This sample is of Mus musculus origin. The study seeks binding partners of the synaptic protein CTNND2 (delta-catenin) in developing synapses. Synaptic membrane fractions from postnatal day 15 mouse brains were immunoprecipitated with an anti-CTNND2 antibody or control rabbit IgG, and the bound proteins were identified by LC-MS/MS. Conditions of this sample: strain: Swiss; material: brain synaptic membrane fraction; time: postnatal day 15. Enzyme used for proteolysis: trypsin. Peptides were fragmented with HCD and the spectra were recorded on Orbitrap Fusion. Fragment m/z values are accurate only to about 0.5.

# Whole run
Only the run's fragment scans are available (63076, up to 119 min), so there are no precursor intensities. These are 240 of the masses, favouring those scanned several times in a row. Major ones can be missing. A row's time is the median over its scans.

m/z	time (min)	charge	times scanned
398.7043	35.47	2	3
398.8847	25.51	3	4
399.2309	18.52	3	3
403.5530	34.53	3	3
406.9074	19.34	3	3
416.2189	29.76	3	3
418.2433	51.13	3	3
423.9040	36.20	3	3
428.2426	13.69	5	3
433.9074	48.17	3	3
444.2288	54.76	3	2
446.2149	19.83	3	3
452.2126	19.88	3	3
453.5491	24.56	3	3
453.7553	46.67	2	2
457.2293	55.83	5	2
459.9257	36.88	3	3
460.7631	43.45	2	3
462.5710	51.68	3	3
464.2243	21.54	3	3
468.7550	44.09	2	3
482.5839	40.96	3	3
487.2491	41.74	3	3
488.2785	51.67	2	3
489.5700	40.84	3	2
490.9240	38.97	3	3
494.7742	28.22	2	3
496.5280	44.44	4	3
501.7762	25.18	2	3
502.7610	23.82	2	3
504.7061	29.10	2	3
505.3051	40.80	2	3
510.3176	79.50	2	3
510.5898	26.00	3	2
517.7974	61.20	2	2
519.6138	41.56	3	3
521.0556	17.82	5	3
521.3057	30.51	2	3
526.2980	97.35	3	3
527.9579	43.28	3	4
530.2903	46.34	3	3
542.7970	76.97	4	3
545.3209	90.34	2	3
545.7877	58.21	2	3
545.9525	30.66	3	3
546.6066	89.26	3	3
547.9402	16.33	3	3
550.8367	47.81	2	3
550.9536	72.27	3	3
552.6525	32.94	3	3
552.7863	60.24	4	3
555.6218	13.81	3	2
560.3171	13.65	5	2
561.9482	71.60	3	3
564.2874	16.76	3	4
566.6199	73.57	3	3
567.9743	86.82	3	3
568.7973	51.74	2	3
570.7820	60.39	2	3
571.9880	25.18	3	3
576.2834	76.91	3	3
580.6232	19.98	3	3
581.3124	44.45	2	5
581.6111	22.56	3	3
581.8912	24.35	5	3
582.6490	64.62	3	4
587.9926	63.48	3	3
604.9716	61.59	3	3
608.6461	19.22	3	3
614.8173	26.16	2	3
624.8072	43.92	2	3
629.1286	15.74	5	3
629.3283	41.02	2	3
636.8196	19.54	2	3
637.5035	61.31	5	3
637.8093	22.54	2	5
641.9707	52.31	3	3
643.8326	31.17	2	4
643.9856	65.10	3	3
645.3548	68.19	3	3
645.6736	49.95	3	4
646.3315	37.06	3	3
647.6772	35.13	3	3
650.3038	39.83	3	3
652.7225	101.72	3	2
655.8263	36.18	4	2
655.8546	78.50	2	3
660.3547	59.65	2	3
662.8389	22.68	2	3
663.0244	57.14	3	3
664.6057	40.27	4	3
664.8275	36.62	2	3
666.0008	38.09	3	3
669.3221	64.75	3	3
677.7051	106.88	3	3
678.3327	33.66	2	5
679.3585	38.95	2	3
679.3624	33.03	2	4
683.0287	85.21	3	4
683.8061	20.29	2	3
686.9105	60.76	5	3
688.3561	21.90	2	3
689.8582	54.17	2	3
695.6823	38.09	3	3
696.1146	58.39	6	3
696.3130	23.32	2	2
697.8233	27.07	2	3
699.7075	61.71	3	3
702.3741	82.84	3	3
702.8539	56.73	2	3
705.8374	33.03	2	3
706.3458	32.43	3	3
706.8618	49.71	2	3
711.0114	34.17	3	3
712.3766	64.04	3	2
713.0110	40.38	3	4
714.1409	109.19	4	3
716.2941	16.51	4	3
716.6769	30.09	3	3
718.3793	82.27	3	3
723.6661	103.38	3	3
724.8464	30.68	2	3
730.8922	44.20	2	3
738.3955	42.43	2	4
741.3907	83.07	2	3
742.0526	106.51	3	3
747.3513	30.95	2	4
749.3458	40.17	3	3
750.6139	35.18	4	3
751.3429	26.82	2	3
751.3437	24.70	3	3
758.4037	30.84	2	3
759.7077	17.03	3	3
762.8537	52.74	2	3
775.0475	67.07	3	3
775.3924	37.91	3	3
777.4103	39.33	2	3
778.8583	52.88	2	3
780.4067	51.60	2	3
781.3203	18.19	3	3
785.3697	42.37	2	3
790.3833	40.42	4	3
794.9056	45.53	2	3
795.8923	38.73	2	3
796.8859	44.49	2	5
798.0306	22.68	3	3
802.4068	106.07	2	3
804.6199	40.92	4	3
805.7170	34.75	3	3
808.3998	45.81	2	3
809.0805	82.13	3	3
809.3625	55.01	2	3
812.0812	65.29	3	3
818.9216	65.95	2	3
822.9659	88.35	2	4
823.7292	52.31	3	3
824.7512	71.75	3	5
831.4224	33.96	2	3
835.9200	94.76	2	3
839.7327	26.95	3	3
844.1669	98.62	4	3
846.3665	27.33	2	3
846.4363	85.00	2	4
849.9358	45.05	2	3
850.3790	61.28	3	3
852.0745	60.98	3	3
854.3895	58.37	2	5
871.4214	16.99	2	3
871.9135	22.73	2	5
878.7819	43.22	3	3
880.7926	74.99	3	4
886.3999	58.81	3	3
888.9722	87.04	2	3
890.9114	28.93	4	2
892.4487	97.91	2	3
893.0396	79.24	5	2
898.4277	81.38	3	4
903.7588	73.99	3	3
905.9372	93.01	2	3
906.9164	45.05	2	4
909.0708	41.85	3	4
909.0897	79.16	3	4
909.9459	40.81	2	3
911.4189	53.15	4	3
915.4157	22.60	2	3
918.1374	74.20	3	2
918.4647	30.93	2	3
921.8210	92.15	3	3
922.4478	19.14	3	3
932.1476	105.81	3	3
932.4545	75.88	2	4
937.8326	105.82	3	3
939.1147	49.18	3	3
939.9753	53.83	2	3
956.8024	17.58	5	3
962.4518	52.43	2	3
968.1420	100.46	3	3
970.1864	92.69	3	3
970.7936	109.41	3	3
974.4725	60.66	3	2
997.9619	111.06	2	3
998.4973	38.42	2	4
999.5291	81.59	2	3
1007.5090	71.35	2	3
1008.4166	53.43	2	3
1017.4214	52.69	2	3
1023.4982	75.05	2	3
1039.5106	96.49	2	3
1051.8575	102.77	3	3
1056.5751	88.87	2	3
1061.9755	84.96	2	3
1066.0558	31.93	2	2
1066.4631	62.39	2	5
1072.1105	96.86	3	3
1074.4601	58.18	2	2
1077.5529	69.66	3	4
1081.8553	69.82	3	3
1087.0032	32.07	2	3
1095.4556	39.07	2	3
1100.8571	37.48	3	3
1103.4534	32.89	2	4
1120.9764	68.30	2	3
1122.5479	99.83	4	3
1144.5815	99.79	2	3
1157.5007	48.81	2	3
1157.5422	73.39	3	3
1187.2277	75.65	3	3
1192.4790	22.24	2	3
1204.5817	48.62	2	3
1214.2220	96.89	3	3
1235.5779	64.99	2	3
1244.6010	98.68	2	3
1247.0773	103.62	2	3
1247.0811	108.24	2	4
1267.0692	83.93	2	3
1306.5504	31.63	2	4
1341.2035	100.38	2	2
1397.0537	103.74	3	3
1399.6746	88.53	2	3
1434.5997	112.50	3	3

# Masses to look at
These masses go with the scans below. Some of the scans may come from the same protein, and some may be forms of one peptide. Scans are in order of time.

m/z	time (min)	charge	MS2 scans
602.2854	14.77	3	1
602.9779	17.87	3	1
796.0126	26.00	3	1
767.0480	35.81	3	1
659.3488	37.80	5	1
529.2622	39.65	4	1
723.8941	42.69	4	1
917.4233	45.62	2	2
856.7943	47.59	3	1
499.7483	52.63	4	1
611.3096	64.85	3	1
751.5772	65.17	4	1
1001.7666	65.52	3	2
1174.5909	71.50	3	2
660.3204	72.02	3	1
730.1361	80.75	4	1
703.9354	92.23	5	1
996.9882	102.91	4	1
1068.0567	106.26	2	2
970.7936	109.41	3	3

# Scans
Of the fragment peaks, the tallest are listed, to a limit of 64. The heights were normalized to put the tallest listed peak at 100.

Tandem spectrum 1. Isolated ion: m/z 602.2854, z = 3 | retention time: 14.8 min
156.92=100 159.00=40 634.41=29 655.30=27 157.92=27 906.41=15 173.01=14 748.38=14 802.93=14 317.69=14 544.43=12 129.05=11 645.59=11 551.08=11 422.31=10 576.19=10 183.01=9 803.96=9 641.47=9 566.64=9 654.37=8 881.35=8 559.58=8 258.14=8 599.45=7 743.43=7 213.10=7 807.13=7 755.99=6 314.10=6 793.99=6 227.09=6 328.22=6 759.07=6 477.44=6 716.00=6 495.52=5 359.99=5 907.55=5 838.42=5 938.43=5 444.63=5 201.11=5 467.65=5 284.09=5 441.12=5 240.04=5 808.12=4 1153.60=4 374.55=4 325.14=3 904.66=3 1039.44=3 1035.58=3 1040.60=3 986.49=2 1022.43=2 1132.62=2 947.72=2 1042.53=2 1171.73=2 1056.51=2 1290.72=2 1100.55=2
Peptide candidates:
- EATSRQPEGTNPDFQK (high)
Identified fragments:
y5	634.41
b6-H2O	655.30
y8	906.41
a2	173.01
y6	748.38
y14^2+	802.93
y5^2+	317.69
y1-H2O	129.05
y3	422.31
b2-H2O	183.01
y10^2+	566.64
b8-H2O	881.35
y2-NH3	258.14
y13-H2O^2+	743.43
y14-H2O^2+	793.99
y8 iso1	907.55
y15^2+	838.42
b9-H2O	938.43
b2	201.11
b3-H2O	284.09
b11-H2O	1153.60
b10-H2O	1039.44
y9	1035.58
b10-H2O iso1	1040.60
y10	1132.62
b11	1171.73

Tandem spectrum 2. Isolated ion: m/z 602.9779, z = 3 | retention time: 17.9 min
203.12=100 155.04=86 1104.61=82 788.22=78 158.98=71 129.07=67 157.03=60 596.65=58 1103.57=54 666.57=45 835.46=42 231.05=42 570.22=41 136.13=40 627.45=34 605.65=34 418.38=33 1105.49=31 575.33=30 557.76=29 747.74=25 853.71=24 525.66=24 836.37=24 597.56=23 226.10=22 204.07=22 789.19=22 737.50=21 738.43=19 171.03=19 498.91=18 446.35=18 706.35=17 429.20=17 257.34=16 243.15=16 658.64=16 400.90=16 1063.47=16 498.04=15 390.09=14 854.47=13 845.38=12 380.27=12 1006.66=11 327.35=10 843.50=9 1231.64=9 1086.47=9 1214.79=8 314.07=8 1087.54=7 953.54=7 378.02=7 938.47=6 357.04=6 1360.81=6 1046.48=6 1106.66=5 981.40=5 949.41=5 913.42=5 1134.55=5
Peptide candidates:
- VMTNKKPGNPYANGWK selected as M+2 (high)
Identified fragments:
a2	203.12
y14^2+	788.22
imm(W)	158.98
y1-H2O	129.07
precursor-H2O^3+	596.65
y10	1103.57
y7	835.46
b2	231.05
imm(Y)	136.13
y7^2+	418.38
y5	575.33
y15^2+	853.71
y7 iso1	836.37
b4	446.35
b4-NH3 or b8^2+	429.20
y3	390.09
y9	1006.66
y11	1231.64
y10-NH3	1086.47
b3-H2O	314.07
y10-NH3 iso1	1087.54
b9-NH3	953.54
y8	949.41

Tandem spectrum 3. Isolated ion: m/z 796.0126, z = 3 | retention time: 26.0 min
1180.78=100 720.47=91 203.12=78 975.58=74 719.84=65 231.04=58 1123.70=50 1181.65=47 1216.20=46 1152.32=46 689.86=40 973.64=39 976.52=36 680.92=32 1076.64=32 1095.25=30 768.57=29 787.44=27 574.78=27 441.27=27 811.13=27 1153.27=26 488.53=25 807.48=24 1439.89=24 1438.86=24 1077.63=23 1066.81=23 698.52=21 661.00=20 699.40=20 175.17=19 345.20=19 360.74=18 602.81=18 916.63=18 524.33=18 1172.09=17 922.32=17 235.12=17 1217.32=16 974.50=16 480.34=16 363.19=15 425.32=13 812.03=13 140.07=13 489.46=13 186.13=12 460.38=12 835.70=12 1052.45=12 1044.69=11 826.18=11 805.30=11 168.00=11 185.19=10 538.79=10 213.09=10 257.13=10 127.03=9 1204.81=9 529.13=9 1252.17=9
Peptide candidates: not identified

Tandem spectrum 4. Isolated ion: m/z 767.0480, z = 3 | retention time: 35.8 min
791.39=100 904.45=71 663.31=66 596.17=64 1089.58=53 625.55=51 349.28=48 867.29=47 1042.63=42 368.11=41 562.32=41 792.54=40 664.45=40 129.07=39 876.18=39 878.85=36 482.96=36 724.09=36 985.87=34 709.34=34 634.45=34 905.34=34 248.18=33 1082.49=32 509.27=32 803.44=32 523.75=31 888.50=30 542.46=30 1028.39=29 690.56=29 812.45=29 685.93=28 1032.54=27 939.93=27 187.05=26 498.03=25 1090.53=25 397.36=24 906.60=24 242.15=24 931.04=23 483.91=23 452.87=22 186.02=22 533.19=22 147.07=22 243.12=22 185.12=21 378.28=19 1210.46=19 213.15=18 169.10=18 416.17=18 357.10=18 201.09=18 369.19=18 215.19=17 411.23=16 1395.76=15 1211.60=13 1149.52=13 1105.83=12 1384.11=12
Peptide candidates:
- TEHPMIGTTNQGQIQTNVTTK (high)
Identified fragments:
y7	791.39
y8	904.45
y6	663.31
b5	596.17
y10	1089.58
y3	349.28
b8	867.29
b3	368.11
y5	562.32
y7 iso1	792.54
y1-H2O	129.07
b6	709.34
b12^2+	634.45
y8 iso1	905.34
y2	248.18
b10	1082.49
y19^3+	690.56
y9	1032.54
y10 iso1	1090.53
y8^2+	452.87
b10-NH3^2+ or b10-H2O^2+	533.19
y1	147.07
b11	1210.46
b2-H2O	213.15
b13	1395.76
b11 iso1	1211.60

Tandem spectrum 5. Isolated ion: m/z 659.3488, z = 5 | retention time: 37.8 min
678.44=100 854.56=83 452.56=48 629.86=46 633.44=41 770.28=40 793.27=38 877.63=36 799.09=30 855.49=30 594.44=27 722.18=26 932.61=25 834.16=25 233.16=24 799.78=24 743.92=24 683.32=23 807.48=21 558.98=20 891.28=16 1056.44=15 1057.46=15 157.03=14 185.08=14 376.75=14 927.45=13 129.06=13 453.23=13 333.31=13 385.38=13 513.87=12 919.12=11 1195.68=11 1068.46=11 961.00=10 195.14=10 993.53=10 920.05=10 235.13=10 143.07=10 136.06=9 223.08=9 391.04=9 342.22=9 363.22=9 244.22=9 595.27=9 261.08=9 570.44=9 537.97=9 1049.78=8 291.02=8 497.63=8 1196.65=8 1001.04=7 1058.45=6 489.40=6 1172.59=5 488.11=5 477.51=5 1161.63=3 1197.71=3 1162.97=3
Peptide candidates:
- ASRPLSASQPSLPHGVPAPSPAASARPASSSTPR (high)
Identified fragments:
y14^2+	678.44
y18^2+	854.56
y13^2+	629.86
b8	770.28
b16^2+ or y25-H2O^3+	793.27
b18^2+	877.63
y25^3+	799.09
y12^2+ or b6-H2O	594.44
y20^2+	932.61
b15^2+	743.92
b7	683.32
y11^2+	558.98
y1-H2O	157.03
b12	1195.68
b7^2+	342.22
y17^3+	537.97
y22^2+	1049.78
b12 iso1	1196.65
y21^2+	1001.04

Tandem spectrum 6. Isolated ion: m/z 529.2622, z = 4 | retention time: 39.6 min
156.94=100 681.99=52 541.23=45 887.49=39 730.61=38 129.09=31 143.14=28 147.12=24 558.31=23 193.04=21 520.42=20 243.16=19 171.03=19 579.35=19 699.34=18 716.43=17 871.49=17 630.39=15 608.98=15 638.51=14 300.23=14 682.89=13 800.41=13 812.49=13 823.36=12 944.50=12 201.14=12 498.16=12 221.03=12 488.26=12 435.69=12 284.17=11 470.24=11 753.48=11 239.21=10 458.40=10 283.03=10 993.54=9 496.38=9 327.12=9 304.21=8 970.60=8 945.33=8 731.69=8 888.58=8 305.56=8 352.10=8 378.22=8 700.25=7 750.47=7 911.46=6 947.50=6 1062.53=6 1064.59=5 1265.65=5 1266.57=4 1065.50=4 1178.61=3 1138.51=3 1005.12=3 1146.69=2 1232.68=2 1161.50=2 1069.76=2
Peptide candidates:
- KWENPPPSNAGLEDFERK (high)
Identified fragments:
y12^2+	681.99
b4-NH3	541.23
y13^2+	730.61
y1-H2O	129.09
y1	147.12
b4	558.31
y4	579.35
y6	823.36
y8 or y17^2+	993.54
y9	1064.59
y11	1265.65
y11 iso1	1266.57
y9 iso1	1065.50

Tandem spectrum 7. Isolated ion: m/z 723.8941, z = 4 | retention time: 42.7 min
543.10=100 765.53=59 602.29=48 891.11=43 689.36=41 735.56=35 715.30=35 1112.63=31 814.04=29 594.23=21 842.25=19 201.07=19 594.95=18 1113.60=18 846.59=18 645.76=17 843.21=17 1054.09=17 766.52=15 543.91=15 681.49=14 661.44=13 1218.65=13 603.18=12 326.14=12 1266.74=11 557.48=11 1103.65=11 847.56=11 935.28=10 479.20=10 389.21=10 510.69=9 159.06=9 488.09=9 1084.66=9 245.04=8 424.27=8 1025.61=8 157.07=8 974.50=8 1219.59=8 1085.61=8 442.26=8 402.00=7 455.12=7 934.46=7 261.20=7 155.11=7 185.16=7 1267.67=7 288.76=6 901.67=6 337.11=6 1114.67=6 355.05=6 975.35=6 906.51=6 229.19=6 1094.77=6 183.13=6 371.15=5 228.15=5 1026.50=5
Peptide candidates:
- RAPPGPLPPAASPGPPAASPPAAPSSPRAPR (high)
Identified fragments:
y17^3+	543.10
y16^2+	765.53
y12^2+	602.29
y19^2+	891.11
b7	689.36
y24^3+	735.56
b12	1112.63
y17^2+	814.04
y18^2+	842.25
b12 iso1	1113.60
y13^2+	645.76
y23^2+	1054.09
y14^2+	681.49
a7	661.44
y3-NH3	326.14
b14	1266.74
b5	479.20
y16^3+	510.69
a12	1084.66
b11	1025.61
y1-H2O	157.07
b9^2+	442.26
y20^2+	934.46
b14 iso1	1267.67
b6^2+	288.76
b2	228.15
b11 iso1	1026.50

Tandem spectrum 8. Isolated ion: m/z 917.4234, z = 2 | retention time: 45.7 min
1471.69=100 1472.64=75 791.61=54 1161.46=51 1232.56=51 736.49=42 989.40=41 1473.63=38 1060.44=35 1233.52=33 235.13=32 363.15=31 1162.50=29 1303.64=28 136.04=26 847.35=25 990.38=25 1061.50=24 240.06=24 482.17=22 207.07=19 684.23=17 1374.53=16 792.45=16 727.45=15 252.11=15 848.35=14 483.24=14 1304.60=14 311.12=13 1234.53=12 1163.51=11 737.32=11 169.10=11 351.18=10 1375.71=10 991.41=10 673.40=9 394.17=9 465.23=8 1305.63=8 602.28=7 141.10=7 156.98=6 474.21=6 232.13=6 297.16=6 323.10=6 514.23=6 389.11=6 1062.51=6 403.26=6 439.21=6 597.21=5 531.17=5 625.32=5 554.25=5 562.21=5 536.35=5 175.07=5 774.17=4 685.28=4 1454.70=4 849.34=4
Peptide candidates:
- YAQPAAATAAAYSDSYGR (high)
Identified fragments:
y15	1471.69
y15 iso1	1472.64
y11	1161.46
y12	1232.56
y15^2+	736.49
y9	989.40
y10	1060.44
y12 iso1	1233.52
b2	235.13
b3	363.15
y11 iso1	1162.50
y13	1303.64
y7	847.35
y9 iso1	990.38
y10 iso1	1061.50
y4	482.17
a2	207.07
y6	684.23
y14	1374.53
y15-H2O^2+	727.45
y7 iso1	848.35
y13 iso1	1304.60
y14 iso1	1375.71
b7	673.40
y4-NH3	465.23
b6	602.28
y2	232.13
b5-NH3	514.23
y5	597.21
b5	531.17
y1	175.07
y6 iso1	685.28
y15-NH3	1454.70

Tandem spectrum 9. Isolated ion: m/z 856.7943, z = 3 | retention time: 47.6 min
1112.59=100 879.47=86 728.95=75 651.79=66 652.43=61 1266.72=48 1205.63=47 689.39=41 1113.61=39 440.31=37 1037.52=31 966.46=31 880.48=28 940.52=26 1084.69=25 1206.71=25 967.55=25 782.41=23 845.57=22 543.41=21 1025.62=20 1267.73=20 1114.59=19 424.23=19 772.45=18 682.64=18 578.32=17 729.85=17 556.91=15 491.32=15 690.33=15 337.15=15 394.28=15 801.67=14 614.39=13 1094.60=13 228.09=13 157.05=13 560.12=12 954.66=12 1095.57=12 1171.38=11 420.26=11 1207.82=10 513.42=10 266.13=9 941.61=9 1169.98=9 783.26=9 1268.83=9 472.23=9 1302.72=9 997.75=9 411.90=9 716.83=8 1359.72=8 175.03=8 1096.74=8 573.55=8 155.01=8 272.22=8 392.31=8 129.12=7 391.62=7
Relative to scan 7, this peptide measures about 324.19 Da lighter. Recurring here: that scan's b2, b7, b11, b12 and b14. Shifted by that mass, divided by the ion's charge: scan 7's y12^2+ to 440.31 (y9^2+ here), y17^2+ to 651.79 (y14^2+ here), y19^2+ to 728.95 (y16^2+ here), y20^2+ to 772.45 (y17^2+ here).
Peptide candidates:
- RAPPGPLPPAASPGPPAASPPAAPSSPR (high)
Identified fragments:
b12	1112.59
y9	879.47
y16^2+	728.95
y14^2+	651.79
b14	1266.72
y13	1205.63
b7	689.39
b12 iso1	1113.61
y9^2+	440.31
y11	1037.52
y10	966.46
y9 iso1	880.48
y21^2+	940.52
y8	782.41
b19^2+	845.57
y5	543.41
b11	1025.62
b14 iso1	1267.73
y17^2+	772.45
b15^2+	682.64
b12^2+	556.91
b7 iso1	690.33
y6	614.39
b12-H2O	1094.60
b2	228.09
y1-H2O	157.05
b10	954.66
y26^2+	1171.38
b11^2+	513.42
y8 iso1	783.26
y14	1302.72
y15	1359.72
y1	175.03
y2	272.22
a1	129.12
y8^2+	391.62

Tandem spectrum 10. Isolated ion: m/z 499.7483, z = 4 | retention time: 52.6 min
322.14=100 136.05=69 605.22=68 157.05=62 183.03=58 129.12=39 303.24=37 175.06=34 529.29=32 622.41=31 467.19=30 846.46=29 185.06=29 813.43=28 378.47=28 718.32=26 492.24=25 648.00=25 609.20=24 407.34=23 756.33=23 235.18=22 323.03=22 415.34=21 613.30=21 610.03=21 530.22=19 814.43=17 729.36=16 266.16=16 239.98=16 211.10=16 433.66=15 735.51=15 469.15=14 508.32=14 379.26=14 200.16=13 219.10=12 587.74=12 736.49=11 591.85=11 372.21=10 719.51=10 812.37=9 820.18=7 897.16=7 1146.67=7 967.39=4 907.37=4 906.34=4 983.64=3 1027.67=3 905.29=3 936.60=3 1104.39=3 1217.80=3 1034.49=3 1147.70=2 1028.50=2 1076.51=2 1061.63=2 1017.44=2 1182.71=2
Peptide candidates:
- QVEQYMSFHKLPADFR (high)
Identified fragments:
y2	322.14
imm(Y)	136.05
y5	605.22
y1-H2O	157.05
y5^2+	303.24
y1	175.06
b4-H2O	467.19
y7	846.46
y6	718.32
y8^2+	492.24
y10^2+	609.20
y12^2+	756.33
b2-NH3	211.10
b7^2+	433.66
y4	508.32
a2	200.16
y3^2+	219.10
y6 iso1	719.51
y13^2+	820.18
y8	983.64

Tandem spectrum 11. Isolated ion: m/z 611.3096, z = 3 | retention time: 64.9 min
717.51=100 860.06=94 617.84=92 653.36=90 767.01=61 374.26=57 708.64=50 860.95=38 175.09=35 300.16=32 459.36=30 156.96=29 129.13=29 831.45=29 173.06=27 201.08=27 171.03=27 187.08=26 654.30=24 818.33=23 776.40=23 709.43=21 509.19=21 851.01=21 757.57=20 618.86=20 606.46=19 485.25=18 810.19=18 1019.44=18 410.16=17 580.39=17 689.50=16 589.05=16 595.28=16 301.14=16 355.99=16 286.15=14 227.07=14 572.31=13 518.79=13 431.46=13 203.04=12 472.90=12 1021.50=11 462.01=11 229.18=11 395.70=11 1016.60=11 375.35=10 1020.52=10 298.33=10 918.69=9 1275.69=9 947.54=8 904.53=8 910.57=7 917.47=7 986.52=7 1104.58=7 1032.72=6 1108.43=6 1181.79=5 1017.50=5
Peptide candidates:
- LGEVQAGWEDLRATMR (high)
Identified fragments:
y12^2+	717.51
y15^2+	860.06
y10^2+	617.84
y11^2+	653.36
y13^2+	767.01
y6^2+	374.26
y1	175.09
b3	300.16
y14^2+	831.45
b2	171.03
b5-H2O	509.19
y15-H2O^2+	851.01
y9-H2O^2+ or b6-H2O	580.39

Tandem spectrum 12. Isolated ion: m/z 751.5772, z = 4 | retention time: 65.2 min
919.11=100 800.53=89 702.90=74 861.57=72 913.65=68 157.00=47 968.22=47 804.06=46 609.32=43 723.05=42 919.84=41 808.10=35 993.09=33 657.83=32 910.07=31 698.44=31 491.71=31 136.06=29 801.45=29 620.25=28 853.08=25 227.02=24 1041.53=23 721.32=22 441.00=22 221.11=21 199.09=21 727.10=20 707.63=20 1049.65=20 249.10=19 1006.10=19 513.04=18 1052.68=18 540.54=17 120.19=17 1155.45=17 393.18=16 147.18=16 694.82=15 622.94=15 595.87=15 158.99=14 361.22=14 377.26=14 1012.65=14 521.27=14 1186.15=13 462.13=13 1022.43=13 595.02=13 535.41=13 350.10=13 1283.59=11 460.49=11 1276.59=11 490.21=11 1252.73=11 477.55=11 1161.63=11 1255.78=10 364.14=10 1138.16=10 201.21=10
Peptide candidates:
- FRGSGDTSNFDDYEEEEIRVS[Phospho]ITEK (fairly high)
Identified fragments:
y15-H3PO4^2+	919.11
y15^2+	968.22
y13-H3PO4^2+	804.06
b8	808.10
y11-H3PO4^2+	657.83
b23^3+ or y14^2+	910.07
imm(Y)	136.06
b6	620.25
y13^2+	853.08
y16^2+ or a10	1041.53
b7	721.32
y17-H3PO4^2+	1049.65
imm(F)	120.19
y1	147.18
y16^3+	694.82
b3	361.22
y3	377.26
b10^2+	535.41
y10	1283.59
y4	490.21

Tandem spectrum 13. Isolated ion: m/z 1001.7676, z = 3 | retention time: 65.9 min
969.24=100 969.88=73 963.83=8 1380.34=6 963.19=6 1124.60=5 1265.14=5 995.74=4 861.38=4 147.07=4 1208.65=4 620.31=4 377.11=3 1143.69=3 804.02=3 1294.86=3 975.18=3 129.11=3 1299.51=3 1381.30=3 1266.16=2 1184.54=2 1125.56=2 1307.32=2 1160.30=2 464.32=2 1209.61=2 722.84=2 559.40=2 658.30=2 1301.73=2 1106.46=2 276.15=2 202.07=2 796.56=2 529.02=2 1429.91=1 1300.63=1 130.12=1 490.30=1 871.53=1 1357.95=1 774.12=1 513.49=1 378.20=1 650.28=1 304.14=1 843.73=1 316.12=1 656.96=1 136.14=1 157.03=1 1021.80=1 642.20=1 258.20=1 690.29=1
The same neutral mass as scan 12, in a different charge state. Recurring here: scan 12's b6, y1 and y3.
Peptide candidates:
- FRGSGDTSNFDDYEEEEIRVS[Phospho]ITEK (fairly high)
Identified fragments:
precursor-H3PO4^3+	969.24
b24-H3PO4^2+	1380.34
b19^2+	1124.60
b22-H3PO4^2+	1265.14
precursor-H2O^3+	995.74
y1	147.07
b21-H3PO4^2+	1208.65
b6	620.31
y3	377.11
y19-H3PO4^2+	1143.69
y13-H3PO4^2+	804.02
y1-H2O	129.11
b12	1299.51
b11	1184.54
y8-H3PO4^2+	464.32
b12 iso1	1300.63

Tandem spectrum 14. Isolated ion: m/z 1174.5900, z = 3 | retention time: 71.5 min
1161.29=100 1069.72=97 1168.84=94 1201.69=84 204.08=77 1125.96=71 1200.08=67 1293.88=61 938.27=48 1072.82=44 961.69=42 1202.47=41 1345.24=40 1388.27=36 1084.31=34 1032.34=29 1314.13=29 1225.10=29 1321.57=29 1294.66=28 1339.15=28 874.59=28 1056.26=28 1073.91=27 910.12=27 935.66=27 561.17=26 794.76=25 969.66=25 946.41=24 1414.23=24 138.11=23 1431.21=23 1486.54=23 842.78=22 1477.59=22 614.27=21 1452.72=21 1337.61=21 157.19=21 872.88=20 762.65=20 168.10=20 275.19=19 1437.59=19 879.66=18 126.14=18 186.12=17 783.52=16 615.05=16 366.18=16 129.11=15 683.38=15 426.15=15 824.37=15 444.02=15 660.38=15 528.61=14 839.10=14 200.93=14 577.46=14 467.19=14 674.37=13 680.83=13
Peptide candidates:
- YGPQFTLQHVPDYRQNVYIPGSNATLTNAAGK selected as M+1 (medium)
Identified fragments:
y20^2+	1069.72
y13	1201.69
y2	204.08
b31^3+	1125.96
b20-H2O^2+	1200.08
y24^2+	1293.88
y23^2+	1225.10
y18^2+	910.12
b8	935.66
y6	561.17
y26^2+	1414.23
y3^2+	138.11
y15	1477.59
y3	275.19
y2-H2O	186.12
y1-H2O	129.11
y7	674.37

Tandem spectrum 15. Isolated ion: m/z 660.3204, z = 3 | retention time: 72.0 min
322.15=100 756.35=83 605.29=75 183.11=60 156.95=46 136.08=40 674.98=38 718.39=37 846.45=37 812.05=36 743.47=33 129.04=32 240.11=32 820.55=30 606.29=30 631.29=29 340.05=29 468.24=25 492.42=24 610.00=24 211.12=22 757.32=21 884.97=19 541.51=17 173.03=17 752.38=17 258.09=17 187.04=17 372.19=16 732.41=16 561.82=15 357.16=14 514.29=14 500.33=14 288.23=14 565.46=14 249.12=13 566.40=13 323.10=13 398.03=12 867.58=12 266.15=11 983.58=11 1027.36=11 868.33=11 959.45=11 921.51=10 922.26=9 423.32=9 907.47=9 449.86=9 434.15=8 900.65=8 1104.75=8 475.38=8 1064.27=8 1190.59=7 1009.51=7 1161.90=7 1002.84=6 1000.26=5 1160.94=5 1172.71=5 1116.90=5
Relative to scan 10, this peptide measures about 17.02 Da lighter. Shared peaks include that scan's y2, y5, y6, y7, y8, y8^2+ and y12^2+.
Peptide candidates:
- [Gln->pyro-Glu]-QVEQYMSFHKLPADFR (high)
Identified fragments:
y2	322.15
y12^2+	756.35
y5	605.29
a2	183.11
imm(Y)	136.08
y11^2+	674.98
y6	718.39
y7	846.45
y13^2+ or b14-H2O^2+	820.55
y5 iso1	606.29
b5 or b10^2+	631.29
b3	340.05
b4	468.24
y8^2+	492.42
b2	211.12
y14^2+	884.97
y8	983.58

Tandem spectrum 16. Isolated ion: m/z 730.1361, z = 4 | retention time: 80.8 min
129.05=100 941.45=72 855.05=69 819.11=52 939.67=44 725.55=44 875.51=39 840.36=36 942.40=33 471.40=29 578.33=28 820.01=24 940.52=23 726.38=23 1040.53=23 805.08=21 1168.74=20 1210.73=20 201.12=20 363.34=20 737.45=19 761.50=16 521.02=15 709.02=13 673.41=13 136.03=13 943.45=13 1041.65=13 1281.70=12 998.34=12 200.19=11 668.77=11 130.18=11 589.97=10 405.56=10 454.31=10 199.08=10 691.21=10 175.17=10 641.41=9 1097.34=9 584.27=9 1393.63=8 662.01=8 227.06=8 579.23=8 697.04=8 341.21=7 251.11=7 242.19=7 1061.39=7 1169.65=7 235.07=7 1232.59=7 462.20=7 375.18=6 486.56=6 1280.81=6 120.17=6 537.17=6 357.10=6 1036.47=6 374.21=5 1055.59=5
Peptide candidates:
- DLKPENLLIDHQGYIQVTDFGFAKR (high)
Identified fragments:
y8	941.45
b14^2+	819.11
b16^2+	939.67
y6	725.55
b15^2+	875.51
y7	840.36
y8 iso1	942.40
y8^2+	471.40
y5	578.33
y6 iso1	726.38
y9	1040.53
y10	1168.74
a2	201.12
y6^2+	363.34
b13^2+	737.45
y9^2+ or y4	521.02
b12^2+	709.02
imm(Y)	136.03
y9 iso1	1041.65
y11	1281.70
y17^2+	998.34
y15^3+	589.97
b7^2+	405.56
b4	454.31
y1	175.17
y11^2+	641.41
b19^2+	1097.34
y5 iso1	579.23
y10 iso1	1169.65
y21^2+	1232.59
imm(F)	120.17
b3	357.10
b9	1036.47
y3	374.21

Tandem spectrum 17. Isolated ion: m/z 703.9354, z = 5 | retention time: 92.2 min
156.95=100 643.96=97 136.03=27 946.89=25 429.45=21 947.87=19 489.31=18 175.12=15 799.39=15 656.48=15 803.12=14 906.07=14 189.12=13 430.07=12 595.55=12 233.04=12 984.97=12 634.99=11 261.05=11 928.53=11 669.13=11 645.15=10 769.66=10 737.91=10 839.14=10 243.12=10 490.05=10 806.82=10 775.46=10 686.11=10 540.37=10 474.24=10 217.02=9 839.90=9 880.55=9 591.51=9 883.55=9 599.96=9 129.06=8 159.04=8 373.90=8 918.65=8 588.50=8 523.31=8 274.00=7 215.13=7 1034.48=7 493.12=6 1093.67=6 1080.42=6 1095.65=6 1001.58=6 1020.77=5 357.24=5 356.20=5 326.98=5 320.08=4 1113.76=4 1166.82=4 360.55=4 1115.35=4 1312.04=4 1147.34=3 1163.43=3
Peptide candidates:
- LEYSFKDNSNLYMVMEYVPGGEMFSHLRR selected as M+3 (fairly high)
Identified fragments:
y1-H2O	156.95
y11^2+	643.96
imm(Y)	136.03
y1	175.12
b11^2+	656.48
y10^2+	595.55
y7-H2O	928.53
b12^2+	737.91
b2	243.12
b7	883.55
b10^2+	599.96
b15^2+	918.65
a2	215.13
b4	493.12

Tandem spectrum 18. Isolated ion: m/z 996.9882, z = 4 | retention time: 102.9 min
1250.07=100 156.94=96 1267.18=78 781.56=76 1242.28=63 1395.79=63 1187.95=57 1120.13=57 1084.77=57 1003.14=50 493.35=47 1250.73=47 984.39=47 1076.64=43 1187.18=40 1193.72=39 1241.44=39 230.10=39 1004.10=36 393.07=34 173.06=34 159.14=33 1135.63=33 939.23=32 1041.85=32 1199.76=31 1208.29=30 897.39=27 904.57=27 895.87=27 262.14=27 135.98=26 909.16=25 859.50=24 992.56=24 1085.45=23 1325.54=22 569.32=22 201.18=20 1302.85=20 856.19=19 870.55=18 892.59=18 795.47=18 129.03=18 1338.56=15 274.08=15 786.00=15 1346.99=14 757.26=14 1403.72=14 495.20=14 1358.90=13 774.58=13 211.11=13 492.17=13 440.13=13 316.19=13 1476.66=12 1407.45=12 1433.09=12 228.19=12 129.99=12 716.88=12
Peptide candidates:
- VRDVVWDDQGMTWEVYGASLDPESLGVAIQNHLQR selected as M+1 (fairly high)
Identified fragments:
y14^2+	781.56
y20^2+	1084.77
y19^2+	1003.14
b8^2+	493.35
imm(W)	159.14
y10	1135.63
y17^2+	939.23
imm(Y)	135.98
b15^2+	909.16
b14^2+	859.50
precursor-H2O^4+	992.56
a9	1085.45
b23^2+	1325.54
b5	569.32
b7	870.55
y6	795.47
b2^2+	129.03
a2	228.19

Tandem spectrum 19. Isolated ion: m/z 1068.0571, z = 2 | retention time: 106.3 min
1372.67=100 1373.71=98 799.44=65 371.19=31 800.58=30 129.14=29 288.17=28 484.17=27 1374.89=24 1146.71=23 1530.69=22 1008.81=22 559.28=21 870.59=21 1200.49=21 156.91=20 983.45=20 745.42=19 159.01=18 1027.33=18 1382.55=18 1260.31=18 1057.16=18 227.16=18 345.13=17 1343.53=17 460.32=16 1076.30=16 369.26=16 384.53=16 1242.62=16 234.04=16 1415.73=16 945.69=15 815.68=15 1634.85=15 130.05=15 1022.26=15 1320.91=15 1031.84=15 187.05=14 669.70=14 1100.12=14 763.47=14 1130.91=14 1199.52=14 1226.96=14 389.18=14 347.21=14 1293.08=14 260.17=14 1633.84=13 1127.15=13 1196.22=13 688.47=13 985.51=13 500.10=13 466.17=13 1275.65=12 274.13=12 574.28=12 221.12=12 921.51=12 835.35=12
Peptide candidates:
- TWTLCGTPEYLAPEIILSK (high)
Identified fragments:
y12	1372.67
y12 iso1	1373.71
y7	799.44
b3-H2O	371.19
y7 iso1	800.58
y1-H2O	129.14
b2	288.17
b4-H2O	484.17
y10	1146.71
y14	1530.69
y8	870.59
y9	983.45
b7-H2O	745.42
imm(W)	159.01
y4	460.32
y2	234.04
b13-H2O	1415.73
y15 iso1	1634.85
b7	763.47
b3	389.18
y3	347.21
a2	260.17
y15	1633.84
y11	1275.65

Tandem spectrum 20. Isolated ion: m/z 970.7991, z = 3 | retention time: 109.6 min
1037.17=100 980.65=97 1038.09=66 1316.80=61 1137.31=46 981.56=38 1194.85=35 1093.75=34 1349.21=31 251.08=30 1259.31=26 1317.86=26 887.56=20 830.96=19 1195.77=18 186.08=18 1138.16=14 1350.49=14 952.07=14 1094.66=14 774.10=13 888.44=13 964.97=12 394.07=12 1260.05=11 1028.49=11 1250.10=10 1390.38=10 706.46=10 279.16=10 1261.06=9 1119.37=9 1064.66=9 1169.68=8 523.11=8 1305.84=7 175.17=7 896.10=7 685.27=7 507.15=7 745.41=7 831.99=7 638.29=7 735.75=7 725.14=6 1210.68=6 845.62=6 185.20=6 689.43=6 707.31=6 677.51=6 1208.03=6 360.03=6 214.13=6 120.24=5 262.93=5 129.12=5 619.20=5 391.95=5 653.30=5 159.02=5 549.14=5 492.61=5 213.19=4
Peptide candidates:
- MFDEDSILGELNGPLREEIVNFNCR (high)
Identified fragments:
y18^2+	1037.17
y17^2+	980.65
y23^2+	1316.80
y20^2+	1137.31
y21^2+	1194.85
y19^2+	1093.75
a2	251.08
y22^2+	1259.31
y15^2+	887.56
y14^2+	830.96
y16^2+	952.07
y13^2+	774.10
precursor-H2O^3+	964.97
b3	394.07
b22^2+	1260.05
y18-NH3^2+ or y18-H2O^2+	1028.49
y22-H2O^2+	1250.10
y24^2+	1390.38
b2	279.16
b10-H2O	1119.37
b4	523.11
y1	175.17
y12^2+	745.41
b5	638.29
b6	725.14
imm(F)	120.24
y5	653.30

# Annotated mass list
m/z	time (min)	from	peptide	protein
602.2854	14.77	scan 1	EATSRQPEGTNPDFQK	Gprin3
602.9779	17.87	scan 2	VMTNKKPGNPYANGWK selected as M+2	Rbfox3
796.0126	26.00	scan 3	not assigned	-
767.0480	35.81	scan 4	TEHPMIGTTNQGQIQTNVTTK	Bltp1
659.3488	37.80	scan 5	ASRPLSASQPSLPHGVPAPSPAASARPASSSTPR	Hcn2
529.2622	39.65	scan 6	KWENPPPSNAGLEDFERK	Prkacb
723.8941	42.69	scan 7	RAPPGPLPPAASPGPPAASPPAAPSSPRAPR	Hcn2
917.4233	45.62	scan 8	YAQPAAATAAAYSDSYGR	Rbfox3
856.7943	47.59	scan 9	RAPPGPLPPAASPGPPAASPPAAPSSPR	Hcn2
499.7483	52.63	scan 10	QVEQYMSFHKLPADFR	Hcn2
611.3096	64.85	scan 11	LGEVQAGWEDLRATMR	Sptbn2
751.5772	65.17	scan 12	FRGSGDTSNFDDYEEEEIRVS[Phospho]ITEK	Prkacb
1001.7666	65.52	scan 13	FRGSGDTSNFDDYEEEEIRVS[Phospho]ITEK	Prkacb
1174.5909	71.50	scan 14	YGPQFTLQHVPDYRQNVYIPGSNATLTNAAGK selected as M+1 (uncertain)	Pcdhgc3, if the peptide is right
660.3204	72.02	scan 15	[Gln->pyro-Glu]-QVEQYMSFHKLPADFR	Hcn2
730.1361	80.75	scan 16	DLKPENLLIDHQGYIQVTDFGFAKR	Prkacb
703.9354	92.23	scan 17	LEYSFKDNSNLYMVMEYVPGGEMFSHLRR selected as M+3	Prkacb
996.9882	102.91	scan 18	VRDVVWDDQGMTWEVYGASLDPESLGVAIQNHLQR selected as M+1	Gprin3
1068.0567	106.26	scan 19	TWTLCGTPEYLAPEIILSK	Prkacb (or a close relative)
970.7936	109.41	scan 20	MFDEDSILGELNGPLREEIVNFNCR	Hcn2

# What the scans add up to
- Scans 1 and 18: 2 peptides of G protein-regulated inducer of neurite outgrowth 3 (Gprin3, Q8BWS5). These scans cover residues 438-453 and 668-702 of its 763 residues.
- Scans 2 and 8: 2 peptides of RNA binding protein fox-1 homolog 3 (Rbfox3, Q8BIF2). These scans cover residues 177-192 and 320-337 of its 374 residues.
- Scans 5, 7, 9, 10, 15 and 20: 5 peptides of Potassium/sodium hyperpolarization-activated cyclic nucleotide-gated channel 2 (Hcn2, O88703). These scans cover residues 455-470, 485-509, 732-762 and 788-821 of its 863 residues.
- Scans 6, 12, 13, 16, 17 and 19: 5 peptides of cAMP-dependent protein kinase catalytic subunit beta (Prkacb, P68181). These scans cover residues 30-47, 107-135, 167-191, 196-214 and 319-343 of its 351 residues. 1 of the peptides could also come from a close relative.